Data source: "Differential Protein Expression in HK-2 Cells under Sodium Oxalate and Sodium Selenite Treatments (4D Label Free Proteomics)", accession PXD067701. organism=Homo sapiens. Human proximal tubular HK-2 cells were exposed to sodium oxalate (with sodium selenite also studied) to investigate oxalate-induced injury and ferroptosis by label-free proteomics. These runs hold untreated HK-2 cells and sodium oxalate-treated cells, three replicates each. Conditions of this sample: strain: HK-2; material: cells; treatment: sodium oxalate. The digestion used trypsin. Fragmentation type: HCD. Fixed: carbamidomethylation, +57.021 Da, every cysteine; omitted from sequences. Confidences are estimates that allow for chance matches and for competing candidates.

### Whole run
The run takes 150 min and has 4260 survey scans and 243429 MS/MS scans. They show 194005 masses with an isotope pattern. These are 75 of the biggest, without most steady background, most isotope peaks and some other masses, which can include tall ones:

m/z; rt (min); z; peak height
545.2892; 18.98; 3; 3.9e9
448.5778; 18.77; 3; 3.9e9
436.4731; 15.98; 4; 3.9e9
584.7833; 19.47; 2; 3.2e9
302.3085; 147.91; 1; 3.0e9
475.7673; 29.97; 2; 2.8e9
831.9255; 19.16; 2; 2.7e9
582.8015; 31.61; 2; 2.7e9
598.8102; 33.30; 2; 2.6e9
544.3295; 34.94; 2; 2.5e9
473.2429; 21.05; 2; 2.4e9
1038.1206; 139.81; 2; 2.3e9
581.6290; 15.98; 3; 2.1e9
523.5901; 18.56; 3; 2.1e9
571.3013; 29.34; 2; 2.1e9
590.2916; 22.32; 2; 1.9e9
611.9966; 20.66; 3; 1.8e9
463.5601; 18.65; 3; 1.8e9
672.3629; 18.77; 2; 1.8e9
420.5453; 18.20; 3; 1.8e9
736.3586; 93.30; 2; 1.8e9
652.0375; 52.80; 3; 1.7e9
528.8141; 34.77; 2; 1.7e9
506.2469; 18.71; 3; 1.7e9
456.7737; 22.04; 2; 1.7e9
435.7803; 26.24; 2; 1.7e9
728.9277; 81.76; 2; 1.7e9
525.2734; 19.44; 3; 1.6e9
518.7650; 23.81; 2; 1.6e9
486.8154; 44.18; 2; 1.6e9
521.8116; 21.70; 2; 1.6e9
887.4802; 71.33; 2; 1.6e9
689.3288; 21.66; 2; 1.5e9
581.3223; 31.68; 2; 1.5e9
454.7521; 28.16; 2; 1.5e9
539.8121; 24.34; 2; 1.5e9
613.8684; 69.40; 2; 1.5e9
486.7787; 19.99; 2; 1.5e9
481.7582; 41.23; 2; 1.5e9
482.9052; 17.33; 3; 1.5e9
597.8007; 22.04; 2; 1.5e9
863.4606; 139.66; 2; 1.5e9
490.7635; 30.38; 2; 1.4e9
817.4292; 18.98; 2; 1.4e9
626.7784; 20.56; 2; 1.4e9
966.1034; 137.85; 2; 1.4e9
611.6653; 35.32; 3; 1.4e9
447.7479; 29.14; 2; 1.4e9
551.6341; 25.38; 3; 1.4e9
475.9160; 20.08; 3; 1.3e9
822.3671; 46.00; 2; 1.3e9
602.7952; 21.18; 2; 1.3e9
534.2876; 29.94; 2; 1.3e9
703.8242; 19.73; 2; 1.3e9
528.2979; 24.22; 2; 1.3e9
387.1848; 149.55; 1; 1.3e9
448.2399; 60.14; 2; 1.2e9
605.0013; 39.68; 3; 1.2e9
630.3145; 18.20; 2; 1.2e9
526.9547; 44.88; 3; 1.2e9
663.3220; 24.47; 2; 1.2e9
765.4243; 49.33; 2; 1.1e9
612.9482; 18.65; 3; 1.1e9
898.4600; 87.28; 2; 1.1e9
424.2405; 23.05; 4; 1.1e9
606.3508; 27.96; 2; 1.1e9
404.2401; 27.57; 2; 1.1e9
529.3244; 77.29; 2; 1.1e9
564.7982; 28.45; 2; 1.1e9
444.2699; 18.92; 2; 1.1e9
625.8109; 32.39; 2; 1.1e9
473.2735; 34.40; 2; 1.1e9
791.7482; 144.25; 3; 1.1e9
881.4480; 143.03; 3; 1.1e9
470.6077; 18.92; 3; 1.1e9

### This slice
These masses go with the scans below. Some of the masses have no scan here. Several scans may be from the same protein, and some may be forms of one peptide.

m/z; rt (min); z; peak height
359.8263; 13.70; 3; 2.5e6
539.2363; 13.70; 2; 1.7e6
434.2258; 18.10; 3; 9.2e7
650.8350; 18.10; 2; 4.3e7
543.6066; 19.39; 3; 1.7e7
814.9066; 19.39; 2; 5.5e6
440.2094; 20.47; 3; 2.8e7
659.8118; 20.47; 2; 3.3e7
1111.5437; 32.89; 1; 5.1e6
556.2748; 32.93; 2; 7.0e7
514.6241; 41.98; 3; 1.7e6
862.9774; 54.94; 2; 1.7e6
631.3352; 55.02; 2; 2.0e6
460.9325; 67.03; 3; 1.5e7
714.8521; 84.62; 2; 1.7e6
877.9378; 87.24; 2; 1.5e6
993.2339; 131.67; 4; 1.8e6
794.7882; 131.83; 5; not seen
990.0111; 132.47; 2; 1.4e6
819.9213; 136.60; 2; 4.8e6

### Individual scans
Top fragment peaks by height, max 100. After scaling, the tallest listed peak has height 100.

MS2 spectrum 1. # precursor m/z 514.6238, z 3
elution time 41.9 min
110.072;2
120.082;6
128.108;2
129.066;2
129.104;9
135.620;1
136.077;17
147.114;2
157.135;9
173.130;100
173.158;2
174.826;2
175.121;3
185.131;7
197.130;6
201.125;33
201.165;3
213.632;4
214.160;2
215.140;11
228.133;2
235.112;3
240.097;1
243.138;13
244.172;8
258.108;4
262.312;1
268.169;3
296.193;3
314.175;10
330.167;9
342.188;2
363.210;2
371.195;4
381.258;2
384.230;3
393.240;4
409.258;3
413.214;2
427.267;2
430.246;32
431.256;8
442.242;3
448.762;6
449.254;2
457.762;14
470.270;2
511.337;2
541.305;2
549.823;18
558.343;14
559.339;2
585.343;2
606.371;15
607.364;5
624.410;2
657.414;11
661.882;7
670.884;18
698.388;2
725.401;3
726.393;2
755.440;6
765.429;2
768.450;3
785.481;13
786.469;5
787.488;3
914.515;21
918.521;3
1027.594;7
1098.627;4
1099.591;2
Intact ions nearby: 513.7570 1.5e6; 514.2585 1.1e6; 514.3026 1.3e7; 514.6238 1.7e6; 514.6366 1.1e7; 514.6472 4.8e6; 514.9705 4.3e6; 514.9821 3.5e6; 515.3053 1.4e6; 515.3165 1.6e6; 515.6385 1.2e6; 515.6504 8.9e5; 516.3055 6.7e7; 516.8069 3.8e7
Rank 1: IESNAELPVLMLGR 85%
Protein: Serine protease HTRA4 (HTRA4, P83105)
Annotated peaks:
175.121 y1
215.140 a2
243.138 b2
330.167 b3
393.240 y7^2
541.305 y10-NH3^2
549.823 y10^2
768.450 y7-NH3
785.481 y7
1027.594 y9
1098.627 y10

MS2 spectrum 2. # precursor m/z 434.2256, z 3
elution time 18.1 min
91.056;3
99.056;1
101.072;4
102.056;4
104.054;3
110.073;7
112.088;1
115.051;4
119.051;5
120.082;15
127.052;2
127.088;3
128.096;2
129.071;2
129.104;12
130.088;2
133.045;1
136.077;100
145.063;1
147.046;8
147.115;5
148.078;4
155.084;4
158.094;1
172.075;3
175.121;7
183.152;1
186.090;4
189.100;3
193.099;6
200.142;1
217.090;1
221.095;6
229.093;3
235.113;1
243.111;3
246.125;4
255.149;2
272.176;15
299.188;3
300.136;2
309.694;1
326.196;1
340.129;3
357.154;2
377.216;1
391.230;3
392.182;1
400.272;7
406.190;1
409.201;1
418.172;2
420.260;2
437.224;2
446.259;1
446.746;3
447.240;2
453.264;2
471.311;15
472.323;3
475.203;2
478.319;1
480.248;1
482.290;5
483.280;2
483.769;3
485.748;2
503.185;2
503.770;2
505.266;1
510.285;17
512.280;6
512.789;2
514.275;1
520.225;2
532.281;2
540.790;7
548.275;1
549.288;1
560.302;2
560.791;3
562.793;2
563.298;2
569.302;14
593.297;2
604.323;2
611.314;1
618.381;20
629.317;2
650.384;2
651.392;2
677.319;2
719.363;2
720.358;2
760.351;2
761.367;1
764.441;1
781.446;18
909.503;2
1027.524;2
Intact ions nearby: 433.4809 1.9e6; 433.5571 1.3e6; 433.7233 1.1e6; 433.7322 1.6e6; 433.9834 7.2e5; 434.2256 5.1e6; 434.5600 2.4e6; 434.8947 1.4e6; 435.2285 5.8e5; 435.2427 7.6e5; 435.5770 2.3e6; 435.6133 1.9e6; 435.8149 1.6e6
Rank 1: YGGGGQYFAKPR 99%
Protein: Heterogeneous nuclear ribonucleoprotein A1 (HNRNPA1, P09651)
Annotated peaks:
101.072 immonium Q
112.088 immonium R-NH3
115.051 int(GG)
120.082 immonium F
136.077 immonium Y
158.094 y1-NH3
172.075 int(GGG)
175.121 y1
186.090 int(GQ)
193.099 a2
200.142 int(AK)
221.095 b2
243.111 int(GGQ)
255.149 y2-NH3
272.176 y2
300.136 int(GGGQ)
309.694 y5^2
391.230 y6^2
400.272 y3
446.746 y7-NH3^2
471.311 y4
483.769 y8^2
503.770 y9-NH3^2
512.280 y9^2
520.225 b6
532.281 y10-NH3^2
540.790 y10^2
560.791 y11-NH3^2
569.302 y11^2
618.381 y5
781.446 y6
909.503 y7

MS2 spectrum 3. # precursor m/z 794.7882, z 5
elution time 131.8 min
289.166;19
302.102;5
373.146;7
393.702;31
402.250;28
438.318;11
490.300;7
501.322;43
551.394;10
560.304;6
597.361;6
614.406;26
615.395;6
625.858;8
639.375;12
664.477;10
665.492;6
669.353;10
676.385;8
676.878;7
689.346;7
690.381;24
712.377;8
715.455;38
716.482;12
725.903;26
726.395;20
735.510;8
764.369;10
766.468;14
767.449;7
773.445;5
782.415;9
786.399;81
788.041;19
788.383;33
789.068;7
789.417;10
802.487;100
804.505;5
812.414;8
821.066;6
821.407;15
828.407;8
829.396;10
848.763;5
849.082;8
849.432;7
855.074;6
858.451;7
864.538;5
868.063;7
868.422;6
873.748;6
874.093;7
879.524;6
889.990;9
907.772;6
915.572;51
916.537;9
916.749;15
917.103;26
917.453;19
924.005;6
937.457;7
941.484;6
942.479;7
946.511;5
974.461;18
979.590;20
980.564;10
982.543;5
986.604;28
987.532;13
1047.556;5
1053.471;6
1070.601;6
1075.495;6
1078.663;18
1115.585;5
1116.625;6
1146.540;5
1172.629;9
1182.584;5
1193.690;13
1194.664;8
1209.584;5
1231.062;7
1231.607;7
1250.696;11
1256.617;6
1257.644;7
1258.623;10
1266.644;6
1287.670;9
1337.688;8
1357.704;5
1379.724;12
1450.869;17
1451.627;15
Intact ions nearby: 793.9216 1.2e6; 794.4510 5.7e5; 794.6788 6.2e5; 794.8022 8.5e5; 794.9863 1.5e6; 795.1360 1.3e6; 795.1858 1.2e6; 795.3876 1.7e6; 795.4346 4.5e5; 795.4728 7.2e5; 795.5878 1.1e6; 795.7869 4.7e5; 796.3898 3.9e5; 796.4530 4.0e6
Rank 1: ERPEISPPSDFEHTIHVGFDAVTGEFTGMPEQWAR 90%
Protein: Serine/threonine-protein kinase PAK 2 (PAK2, Q13177)
Annotated peaks:
393.702 y6^2
560.304 y4
689.346 y5
712.377 b6
764.369 b20^3
786.399 y6
788.041 b21^3
821.066 b22^3
821.407 b22^3 isotope
868.422 b15^2
873.748 b24^3
917.453 y7
974.461 y8
1075.495 y9

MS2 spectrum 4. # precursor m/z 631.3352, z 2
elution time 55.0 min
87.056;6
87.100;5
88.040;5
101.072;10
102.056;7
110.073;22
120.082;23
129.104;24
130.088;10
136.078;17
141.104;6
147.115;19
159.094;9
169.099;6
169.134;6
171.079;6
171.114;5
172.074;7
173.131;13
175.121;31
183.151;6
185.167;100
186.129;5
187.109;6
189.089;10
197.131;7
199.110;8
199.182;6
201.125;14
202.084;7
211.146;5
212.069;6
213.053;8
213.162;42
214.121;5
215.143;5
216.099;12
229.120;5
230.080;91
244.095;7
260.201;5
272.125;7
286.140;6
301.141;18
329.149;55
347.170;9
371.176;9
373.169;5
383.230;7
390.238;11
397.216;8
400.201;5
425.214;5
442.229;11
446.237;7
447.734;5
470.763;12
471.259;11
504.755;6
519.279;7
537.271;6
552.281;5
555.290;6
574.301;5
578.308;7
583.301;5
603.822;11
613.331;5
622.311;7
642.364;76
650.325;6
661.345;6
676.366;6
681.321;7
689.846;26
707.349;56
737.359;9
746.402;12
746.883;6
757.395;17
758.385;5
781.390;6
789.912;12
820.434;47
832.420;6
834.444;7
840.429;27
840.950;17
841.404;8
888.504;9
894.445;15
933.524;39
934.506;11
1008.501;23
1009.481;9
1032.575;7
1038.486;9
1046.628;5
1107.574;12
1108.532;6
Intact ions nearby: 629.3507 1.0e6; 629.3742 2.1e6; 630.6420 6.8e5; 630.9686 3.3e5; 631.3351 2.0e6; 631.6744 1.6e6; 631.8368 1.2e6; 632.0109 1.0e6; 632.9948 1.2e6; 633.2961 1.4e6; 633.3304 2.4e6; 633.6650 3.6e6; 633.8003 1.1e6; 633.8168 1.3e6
Rank 1: DNVLLGMEGSVK 99%
Protein: Serine/threonine-protein kinase PAK 2 (PAK2, Q13177)
Annotated peaks:
87.056 immonium N
88.040 a1
102.056 immonium E
129.104 y1-H2O
130.088 y1-NH3
147.115 y1
202.084 a2
212.069 b2-H2O
213.053 b2-NH3
230.080 b2
329.149 b3
390.238 y4
425.214 b4-NH3
442.229 b4
519.279 y5
650.325 y6
707.349 y7
820.434 y8
933.524 y9
1032.575 y10

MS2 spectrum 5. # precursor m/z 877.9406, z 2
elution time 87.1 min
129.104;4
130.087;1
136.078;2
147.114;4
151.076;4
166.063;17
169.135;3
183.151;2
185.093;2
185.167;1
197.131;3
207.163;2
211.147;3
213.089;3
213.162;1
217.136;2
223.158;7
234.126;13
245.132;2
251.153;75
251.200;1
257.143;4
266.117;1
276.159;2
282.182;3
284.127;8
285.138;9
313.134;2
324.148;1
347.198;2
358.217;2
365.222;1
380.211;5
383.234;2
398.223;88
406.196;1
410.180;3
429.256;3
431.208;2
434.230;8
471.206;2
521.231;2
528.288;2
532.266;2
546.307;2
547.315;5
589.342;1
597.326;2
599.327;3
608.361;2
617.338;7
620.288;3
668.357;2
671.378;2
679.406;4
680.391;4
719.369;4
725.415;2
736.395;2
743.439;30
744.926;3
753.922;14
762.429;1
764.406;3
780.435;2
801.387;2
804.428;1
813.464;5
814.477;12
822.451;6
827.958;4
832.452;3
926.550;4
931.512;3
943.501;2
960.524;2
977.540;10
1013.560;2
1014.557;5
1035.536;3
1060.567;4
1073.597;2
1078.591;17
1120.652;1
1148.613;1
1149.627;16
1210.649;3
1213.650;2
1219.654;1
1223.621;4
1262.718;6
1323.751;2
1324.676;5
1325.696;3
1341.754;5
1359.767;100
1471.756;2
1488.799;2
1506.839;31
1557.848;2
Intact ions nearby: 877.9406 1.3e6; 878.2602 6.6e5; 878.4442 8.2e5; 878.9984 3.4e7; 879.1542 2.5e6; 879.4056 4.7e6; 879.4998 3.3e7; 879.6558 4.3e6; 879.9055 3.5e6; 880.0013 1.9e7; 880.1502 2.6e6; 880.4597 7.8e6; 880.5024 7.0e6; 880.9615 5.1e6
Rank 1: DPAFTYEVIVVDDGSK 90%
Protein: Dolichyl-phosphate beta-glucosyltransferase (ALG5, Q9Y673)
Annotated peaks:
129.104 y1-H2O
130.087 y1-NH3
136.078 immonium Y
147.114 y1
185.093 a2
213.089 b2
266.117 b3-H2O
284.127 b3
406.196 y4
521.231 y5
620.288 y6
719.369 y7
832.452 y8
931.512 y9
1060.567 y10
1223.621 y11
1324.676 y12
1471.756 y13

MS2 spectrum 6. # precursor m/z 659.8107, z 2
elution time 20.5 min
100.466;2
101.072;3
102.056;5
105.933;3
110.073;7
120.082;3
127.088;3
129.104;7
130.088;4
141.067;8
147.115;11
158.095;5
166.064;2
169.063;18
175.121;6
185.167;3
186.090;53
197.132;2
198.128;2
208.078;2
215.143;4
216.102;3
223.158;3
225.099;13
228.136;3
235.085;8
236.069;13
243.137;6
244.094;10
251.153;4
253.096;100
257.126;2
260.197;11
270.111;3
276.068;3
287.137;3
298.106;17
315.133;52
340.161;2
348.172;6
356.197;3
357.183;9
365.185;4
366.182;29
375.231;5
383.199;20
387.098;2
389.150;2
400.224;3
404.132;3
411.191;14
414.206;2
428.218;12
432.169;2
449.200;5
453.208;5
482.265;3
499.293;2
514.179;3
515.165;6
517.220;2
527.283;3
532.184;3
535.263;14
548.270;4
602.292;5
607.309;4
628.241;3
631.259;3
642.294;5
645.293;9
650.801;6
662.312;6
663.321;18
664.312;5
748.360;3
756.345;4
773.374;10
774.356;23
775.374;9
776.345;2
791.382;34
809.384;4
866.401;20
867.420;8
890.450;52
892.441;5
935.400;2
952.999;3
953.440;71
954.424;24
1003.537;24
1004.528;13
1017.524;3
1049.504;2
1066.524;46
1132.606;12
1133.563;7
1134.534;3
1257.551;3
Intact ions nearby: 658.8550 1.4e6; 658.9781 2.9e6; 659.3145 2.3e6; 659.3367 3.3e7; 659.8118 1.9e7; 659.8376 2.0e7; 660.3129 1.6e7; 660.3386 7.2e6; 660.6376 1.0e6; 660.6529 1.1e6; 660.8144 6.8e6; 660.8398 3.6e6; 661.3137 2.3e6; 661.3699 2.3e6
Rank 1: DHLSGFNVCNR 99%
Protein: Splicing factor 3B subunit 6 (SF3B6, Q9Y3B4)
Annotated peaks:
110.073 immonium H
120.082 immonium F
158.095 y1-NH3
175.121 y1
225.099 a2
235.085 b2-H2O
253.096 b2
348.172 b3-H2O
366.182 b3
432.169 y3-NH3
449.200 y3
453.208 b4
548.270 y4
602.292 y10^2
645.293 y5-NH3
650.801 precursor-H2O^2
662.312 y5
809.384 y6
866.401 y7
953.440 y8
1049.504 y9-NH3
1066.524 y9

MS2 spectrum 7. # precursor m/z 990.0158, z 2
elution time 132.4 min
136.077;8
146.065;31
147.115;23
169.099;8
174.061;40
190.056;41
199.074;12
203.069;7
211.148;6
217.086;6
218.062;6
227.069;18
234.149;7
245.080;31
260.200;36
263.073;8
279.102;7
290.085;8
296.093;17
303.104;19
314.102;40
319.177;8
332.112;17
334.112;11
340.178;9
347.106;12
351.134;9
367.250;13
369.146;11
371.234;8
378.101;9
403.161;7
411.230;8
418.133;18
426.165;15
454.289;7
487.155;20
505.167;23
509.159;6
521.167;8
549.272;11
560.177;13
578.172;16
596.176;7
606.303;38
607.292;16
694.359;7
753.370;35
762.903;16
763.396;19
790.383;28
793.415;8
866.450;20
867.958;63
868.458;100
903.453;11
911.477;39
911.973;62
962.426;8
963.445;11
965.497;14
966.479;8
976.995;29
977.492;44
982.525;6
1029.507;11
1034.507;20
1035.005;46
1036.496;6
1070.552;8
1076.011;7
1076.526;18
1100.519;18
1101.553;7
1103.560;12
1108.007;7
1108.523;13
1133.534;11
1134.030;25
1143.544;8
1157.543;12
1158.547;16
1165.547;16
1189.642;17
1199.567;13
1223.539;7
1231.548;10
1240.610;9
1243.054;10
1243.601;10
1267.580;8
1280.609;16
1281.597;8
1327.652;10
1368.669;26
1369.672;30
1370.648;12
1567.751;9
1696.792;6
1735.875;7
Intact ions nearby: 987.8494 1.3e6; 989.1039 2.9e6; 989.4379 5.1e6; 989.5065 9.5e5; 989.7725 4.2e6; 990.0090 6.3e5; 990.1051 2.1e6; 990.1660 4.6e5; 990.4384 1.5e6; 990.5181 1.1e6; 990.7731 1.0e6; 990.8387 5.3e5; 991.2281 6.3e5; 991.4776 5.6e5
Rank 1: no confident match

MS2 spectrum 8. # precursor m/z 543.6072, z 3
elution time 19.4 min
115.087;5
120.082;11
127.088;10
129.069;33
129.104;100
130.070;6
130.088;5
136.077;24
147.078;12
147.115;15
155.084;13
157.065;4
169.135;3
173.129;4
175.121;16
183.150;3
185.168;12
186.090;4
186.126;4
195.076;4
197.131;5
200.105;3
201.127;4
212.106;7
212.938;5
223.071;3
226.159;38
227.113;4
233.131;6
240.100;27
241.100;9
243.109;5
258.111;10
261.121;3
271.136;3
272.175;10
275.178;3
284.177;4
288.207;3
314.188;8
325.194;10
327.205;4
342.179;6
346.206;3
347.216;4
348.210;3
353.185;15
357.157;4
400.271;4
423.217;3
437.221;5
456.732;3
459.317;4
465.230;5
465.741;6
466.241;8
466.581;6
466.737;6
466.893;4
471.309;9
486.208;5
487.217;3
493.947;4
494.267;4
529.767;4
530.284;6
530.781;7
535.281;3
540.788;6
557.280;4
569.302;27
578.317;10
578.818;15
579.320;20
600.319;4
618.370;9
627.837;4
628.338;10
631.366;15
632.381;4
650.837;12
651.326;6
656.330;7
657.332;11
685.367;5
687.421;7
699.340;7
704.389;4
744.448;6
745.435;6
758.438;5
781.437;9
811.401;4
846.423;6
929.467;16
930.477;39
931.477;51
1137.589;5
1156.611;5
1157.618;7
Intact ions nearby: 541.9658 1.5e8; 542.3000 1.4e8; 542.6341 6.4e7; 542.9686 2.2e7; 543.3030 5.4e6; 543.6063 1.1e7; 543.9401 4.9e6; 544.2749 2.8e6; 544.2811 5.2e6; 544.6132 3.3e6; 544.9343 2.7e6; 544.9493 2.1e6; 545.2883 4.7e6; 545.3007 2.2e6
Relative to scan 2, this peptide measures about 328.14 Da heavier. Shared peaks include that scan's y1, y2, y3, y4, y5, y6, y10^2 and y11^2.
Rank 1: SSGPYGGGGQYFAKPR 99%
Protein: Heterogeneous nuclear ribonucleoprotein A1 (HNRNPA1, P09651)
Annotated peaks:
120.082 immonium F
136.077 immonium Y
147.078 a2
157.065 b2-H2O
175.121 y1
272.175 y2
400.271 y3
471.309 y4
540.788 y10^2
569.302 y11^2
618.370 y5
650.837 y12^2
781.437 y6
1137.589 y11

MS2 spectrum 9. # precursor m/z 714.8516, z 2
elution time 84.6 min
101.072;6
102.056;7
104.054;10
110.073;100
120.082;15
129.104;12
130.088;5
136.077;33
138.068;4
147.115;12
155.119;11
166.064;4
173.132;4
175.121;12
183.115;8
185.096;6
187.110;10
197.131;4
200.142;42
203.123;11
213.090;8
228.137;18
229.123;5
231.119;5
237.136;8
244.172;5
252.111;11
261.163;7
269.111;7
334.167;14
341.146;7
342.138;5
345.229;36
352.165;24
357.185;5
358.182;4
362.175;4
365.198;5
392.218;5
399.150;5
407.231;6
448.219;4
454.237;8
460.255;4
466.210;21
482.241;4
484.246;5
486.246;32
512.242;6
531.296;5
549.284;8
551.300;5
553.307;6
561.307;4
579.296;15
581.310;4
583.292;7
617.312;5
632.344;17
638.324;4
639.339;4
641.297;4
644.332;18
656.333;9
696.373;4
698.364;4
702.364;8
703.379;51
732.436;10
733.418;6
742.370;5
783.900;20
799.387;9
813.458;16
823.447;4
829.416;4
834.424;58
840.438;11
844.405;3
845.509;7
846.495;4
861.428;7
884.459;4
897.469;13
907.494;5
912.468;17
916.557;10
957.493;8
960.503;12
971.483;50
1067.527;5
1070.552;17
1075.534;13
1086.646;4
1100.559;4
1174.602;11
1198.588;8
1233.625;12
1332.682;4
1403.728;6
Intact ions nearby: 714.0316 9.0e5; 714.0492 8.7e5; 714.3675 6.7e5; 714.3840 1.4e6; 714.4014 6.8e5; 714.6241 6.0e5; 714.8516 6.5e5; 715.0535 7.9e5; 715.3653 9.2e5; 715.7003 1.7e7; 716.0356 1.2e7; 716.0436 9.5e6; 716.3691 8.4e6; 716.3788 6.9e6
Rank 1: VMMDEALSYLEK 30%
Protein: Dolichyl-phosphate beta-glucosyltransferase (ALG5, Q9Y673), if the peptide is right
Annotated peaks:
102.056 immonium E
104.054 immonium M
129.104 y1-H2O
130.088 y1-NH3
136.077 immonium Y
147.115 y1
203.123 a2
231.119 b2
334.167 a3
639.339 y5
823.447 y7
1067.527 y9
1198.588 y10

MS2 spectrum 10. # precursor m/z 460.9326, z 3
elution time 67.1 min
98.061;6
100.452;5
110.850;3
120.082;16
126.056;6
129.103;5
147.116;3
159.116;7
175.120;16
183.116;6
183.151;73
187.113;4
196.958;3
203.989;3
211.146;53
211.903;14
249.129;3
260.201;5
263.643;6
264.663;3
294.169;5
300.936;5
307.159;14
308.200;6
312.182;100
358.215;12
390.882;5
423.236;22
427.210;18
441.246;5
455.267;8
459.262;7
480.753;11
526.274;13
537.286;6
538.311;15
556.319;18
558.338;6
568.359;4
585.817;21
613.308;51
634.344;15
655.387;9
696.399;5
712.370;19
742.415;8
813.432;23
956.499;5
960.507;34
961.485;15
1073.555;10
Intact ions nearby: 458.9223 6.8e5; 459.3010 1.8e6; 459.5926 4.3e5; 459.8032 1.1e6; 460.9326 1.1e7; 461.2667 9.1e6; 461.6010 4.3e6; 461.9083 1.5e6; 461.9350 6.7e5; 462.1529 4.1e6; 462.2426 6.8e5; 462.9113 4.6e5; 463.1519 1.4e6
Rank 1: IPPLFTVSVDHR 99%
Protein: Translocon-associated protein subunit delta (SSR4, P51571)
Annotated peaks:
120.082 immonium F
175.120 y1
183.151 a2
211.146 b2
263.643 y4^2
294.169 y2-H2O
307.159 y5^2
308.200 b3
312.182 y2
358.215 int(PLF)
390.882 y10^3
423.236 y11^3
427.210 y3
455.267 int(PPLF)
459.262 int(PLFT)
480.753 y8^2
526.274 y4
537.286 y9^2
556.319 int(PPLFT)
568.359 b5
585.817 y10^2
613.308 y5
634.344 y11^2
655.387 int(PPLFTV)
712.370 y6
813.432 y7
960.507 y8
1073.555 y9

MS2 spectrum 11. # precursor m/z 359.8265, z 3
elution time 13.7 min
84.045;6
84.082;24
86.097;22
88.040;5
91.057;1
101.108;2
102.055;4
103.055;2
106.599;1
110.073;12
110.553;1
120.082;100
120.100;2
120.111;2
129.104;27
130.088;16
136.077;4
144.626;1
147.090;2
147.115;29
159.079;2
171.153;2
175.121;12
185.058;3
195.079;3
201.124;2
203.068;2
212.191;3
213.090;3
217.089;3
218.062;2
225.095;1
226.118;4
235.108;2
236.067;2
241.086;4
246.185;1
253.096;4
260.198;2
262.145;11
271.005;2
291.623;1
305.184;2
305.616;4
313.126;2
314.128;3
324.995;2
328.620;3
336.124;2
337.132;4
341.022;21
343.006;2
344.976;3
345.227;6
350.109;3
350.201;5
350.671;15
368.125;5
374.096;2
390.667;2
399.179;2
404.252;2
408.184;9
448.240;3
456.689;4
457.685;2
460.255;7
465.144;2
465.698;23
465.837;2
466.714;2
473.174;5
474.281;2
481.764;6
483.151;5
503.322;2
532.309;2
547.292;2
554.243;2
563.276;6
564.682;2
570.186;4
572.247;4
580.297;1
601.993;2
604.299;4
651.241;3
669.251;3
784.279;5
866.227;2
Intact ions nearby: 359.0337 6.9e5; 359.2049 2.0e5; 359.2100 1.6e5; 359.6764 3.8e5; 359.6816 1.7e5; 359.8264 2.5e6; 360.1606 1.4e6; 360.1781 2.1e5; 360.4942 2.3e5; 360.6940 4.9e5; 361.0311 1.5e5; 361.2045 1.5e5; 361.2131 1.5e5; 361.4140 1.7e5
Rank 1: FDDHDSVDK 99%
Protein: Heterogeneous nuclear ribonucleoprotein A1 (HNRNPA1, P09651) (or a close relative)
Annotated peaks:
84.082 immonium K-NH3
88.040 immonium D
101.108 immonium K
110.073 immonium H
120.082 immonium F
129.104 y1-H2O
130.088 y1-NH3
147.115 y1
185.058 int(DS-H2O)
203.068 int(DS)
235.108 a2
253.096 int(DH)
262.145 y2
350.671 y6^2
368.125 int(DDH)
399.179 y7-H2O^2
408.184 y7^2
448.240 y4
456.689 y8-H2O^2
465.698 y8^2
483.151 int(DDHD)
563.276 y5

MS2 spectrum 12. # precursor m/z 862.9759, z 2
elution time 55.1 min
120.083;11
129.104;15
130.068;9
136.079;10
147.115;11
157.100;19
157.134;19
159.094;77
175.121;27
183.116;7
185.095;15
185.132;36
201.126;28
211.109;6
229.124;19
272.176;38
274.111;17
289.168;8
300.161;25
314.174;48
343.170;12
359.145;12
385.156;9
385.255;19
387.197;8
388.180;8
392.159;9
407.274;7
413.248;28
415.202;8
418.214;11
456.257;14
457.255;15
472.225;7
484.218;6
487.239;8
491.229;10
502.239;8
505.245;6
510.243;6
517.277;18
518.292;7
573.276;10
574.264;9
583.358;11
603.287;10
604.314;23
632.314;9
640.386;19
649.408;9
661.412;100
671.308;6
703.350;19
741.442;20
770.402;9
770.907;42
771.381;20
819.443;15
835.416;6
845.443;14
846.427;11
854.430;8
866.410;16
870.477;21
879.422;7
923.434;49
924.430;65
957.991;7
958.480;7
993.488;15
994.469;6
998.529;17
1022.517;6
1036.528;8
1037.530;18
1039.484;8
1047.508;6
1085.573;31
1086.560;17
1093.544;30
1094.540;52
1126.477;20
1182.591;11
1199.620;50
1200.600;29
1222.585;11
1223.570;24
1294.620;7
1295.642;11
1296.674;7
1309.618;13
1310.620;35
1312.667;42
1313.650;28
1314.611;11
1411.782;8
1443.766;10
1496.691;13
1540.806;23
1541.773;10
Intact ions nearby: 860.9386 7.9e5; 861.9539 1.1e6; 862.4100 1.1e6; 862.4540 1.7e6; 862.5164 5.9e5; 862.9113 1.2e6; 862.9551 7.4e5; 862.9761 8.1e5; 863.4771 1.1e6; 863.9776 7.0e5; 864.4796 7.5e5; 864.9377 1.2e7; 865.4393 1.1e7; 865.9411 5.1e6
Rank 1: ALEVLNSQETGPTLPR 99%
Protein: Protein enabled homolog (ENAH, Q8N8S7)
Annotated peaks:
157.134 a2
175.121 y1
185.132 b2
272.176 y2
314.174 b3
385.255 y3
413.248 b4
583.358 y5
640.386 y6
741.442 y7
770.907 y14^2
870.477 y8
998.529 y9
1085.573 y10
1182.591 y11-NH3
1199.620 y11
1222.585 b12-NH3
1295.642 y12-NH3
1312.667 y12
1411.782 y13
1540.806 y14

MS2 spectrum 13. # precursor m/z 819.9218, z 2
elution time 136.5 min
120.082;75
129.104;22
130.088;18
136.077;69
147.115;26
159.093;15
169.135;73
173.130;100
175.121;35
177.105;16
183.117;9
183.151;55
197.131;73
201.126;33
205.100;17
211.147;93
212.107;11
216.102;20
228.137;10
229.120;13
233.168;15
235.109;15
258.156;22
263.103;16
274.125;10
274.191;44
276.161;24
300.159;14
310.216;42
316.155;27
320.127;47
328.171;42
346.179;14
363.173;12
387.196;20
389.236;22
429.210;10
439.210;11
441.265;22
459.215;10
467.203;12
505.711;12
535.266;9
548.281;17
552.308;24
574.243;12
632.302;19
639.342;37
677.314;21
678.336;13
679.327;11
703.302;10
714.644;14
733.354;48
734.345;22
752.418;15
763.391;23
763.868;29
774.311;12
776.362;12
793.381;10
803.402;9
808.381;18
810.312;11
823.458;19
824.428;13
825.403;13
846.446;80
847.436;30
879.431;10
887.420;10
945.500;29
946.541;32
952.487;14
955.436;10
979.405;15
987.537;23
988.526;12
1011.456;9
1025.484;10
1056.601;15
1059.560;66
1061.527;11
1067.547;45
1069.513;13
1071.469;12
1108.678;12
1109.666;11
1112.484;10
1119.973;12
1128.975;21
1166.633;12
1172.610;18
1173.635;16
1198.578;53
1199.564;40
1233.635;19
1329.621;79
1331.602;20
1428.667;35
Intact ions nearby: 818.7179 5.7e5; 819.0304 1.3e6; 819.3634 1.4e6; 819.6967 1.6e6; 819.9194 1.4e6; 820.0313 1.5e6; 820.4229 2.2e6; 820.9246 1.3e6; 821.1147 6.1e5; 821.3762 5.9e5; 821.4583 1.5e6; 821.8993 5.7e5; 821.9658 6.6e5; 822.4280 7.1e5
Rank 1: LPVMMDEALSYLEK 99%
Protein: Dolichyl-phosphate beta-glucosyltransferase (ALG5, Q9Y673)
Annotated peaks:
129.104 y1-H2O
130.088 y1-NH3
136.077 immonium Y
147.115 y1
183.151 a2
211.147 b2
276.161 y2
310.216 b3
328.171 int(PVM)
389.236 y3
441.265 b4
459.215 int(PVMM)
535.266 y4-NH3
552.308 y4
574.243 int(PVMMD)
639.342 y5
752.418 y6
823.458 y7
887.420 b8
952.487 y8
1067.547 y9
1069.513 b10-H2O
1198.578 y10
1329.621 y11
1428.667 y12

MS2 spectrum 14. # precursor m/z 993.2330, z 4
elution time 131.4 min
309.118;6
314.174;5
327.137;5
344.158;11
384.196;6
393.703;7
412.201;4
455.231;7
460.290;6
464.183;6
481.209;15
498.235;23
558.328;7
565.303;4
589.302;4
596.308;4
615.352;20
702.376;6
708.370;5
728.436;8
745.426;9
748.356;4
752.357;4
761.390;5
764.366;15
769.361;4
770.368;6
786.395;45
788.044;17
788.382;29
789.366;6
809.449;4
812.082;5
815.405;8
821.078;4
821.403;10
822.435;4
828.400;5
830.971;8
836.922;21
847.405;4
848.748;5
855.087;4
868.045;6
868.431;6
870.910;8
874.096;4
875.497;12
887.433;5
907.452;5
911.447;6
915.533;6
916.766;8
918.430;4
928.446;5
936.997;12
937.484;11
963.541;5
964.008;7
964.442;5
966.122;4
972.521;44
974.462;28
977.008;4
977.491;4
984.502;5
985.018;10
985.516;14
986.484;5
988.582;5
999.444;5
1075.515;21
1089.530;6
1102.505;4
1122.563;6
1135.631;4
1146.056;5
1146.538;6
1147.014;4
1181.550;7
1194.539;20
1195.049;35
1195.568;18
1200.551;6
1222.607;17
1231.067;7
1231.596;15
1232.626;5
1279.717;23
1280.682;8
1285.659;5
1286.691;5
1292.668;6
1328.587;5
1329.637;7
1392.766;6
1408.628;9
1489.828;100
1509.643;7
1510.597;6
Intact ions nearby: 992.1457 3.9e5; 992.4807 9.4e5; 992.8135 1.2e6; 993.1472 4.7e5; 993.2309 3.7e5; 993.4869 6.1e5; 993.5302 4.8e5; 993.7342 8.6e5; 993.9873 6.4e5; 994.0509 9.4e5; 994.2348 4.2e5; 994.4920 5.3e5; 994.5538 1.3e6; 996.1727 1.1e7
The same neutral mass as scan 3, in a different charge state and at about the same time. Recurring here: scan 3's b15^2, b20^3, b21^3, b22^3, y6, y6^2, y8 and y9.
Rank 1: ERPEISPPSDFEHTIHVGFDAVTGEFTGMPEQWAR 90%
Protein: Serine/threonine-protein kinase PAK 2 (PAK2, Q13177)
Annotated peaks:
393.703 y6^2
752.357 b13-H2O^2
764.366 b20^3
769.361 y6-NH3
786.395 y6
788.044 b21^3
788.382 b21^3 isotope
821.078 b22^3
868.431 b15^2
916.766 b25^3
928.446 b16-NH3^2
974.462 y8
977.491 b17-H2O^2
986.484 b17^2
1075.515 y9
1146.056 b20^2
1181.550 b21^2
1222.607 b22-NH3^2
1408.628 y12

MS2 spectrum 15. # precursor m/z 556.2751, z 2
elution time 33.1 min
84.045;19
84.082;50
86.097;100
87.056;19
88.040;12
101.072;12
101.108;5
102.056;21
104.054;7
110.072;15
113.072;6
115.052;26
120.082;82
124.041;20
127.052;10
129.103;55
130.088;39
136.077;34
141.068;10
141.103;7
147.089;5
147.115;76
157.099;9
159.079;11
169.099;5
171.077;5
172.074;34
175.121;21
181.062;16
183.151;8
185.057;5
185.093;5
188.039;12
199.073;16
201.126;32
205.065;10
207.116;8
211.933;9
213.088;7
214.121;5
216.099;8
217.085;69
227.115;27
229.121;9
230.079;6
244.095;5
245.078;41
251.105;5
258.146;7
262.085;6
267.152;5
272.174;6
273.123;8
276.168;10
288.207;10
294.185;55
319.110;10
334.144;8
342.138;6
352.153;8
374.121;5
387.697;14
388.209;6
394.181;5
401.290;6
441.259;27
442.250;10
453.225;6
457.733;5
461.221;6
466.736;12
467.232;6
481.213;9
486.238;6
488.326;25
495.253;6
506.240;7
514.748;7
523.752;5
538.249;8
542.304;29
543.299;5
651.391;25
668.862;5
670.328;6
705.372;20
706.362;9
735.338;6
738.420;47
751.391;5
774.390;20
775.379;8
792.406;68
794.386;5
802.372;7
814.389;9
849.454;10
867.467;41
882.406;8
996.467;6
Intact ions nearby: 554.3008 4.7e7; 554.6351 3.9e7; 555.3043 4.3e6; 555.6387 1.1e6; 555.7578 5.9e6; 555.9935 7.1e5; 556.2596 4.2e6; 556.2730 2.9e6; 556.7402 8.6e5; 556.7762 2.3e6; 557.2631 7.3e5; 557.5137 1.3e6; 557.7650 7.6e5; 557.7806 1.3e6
Rank 1: DEESYSLLR 99%
Protein: Translocon-associated protein subunit delta (SSR4, P51571)
Annotated peaks:
84.045 immonium E-H2O
86.097 immonium L/I
88.040 a1
102.056 immonium E
136.077 immonium Y
175.121 y1
217.085 a2
245.078 b2
288.207 y2
374.121 b3
401.290 y3
488.326 y4
651.391 y5
738.420 y6
849.454 y7-H2O
867.467 y7

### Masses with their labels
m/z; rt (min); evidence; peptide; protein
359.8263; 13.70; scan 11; FDDHDSVDK; HNRNPA1 (or a close relative)
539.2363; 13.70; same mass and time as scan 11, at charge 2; FDDHDSVDK; HNRNPA1 (or a close relative)
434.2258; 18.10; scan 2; YGGGGQYFAKPR; HNRNPA1
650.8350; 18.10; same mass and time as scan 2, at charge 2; YGGGGQYFAKPR; HNRNPA1
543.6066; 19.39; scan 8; SSGPYGGGGQYFAKPR; HNRNPA1
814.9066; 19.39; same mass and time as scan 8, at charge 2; SSGPYGGGGQYFAKPR; HNRNPA1
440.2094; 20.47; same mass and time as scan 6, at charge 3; DHLSGFNVCNR; SF3B6
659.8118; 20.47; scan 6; DHLSGFNVCNR; SF3B6
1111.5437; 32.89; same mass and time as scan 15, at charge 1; DEESYSLLR; SSR4
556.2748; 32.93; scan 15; DEESYSLLR; SSR4
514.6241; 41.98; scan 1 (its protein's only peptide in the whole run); IESNAELPVLMLGR; HTRA4 (rests on one peptide)
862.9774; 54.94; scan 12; ALEVLNSQETGPTLPR; ENAH
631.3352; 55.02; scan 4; DNVLLGMEGSVK; PAK2
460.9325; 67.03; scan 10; IPPLFTVSVDHR; SSR4
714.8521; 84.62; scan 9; VMMDEALSYLEK (only a guess); ALG5, if the peptide is right
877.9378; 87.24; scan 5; DPAFTYEVIVVDDGSK; ALG5
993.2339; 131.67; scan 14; ERPEISPPSDFEHTIHVGFDAVTGEFTGMPEQWAR; PAK2
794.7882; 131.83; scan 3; ERPEISPPSDFEHTIHVGFDAVTGEFTGMPEQWAR; PAK2
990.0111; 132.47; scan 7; unlabelled; -
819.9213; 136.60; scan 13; LPVMMDEALSYLEK; ALG5

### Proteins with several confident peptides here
- Scans 2, 8 and 11: 3 peptides of Heterogeneous nuclear ribonucleoprotein A1 (HNRNPA1, P09651). These scans cover residues 153-161 and 337-352 of its 372 residues. 1 of the peptides could also come from a close relative.
- Scans 3, 4 and 14: 2 peptides of Serine/threonine-protein kinase PAK 2 (PAK2, Q13177). These scans cover residues 70-104 and 372-383 of its 524 residues.
- Scans 5 and 13: 2 peptides of Dolichyl-phosphate beta-glucosyltransferase (ALG5, Q9Y673). These scans cover residues 80-93 and 98-113 of its 324 residues. Scan 9 may belong here too.
- Scans 10 and 15: 2 peptides of Translocon-associated protein subunit delta (SSR4, P51571). These scans cover residues 108-116 and 128-139 of its 173 residues.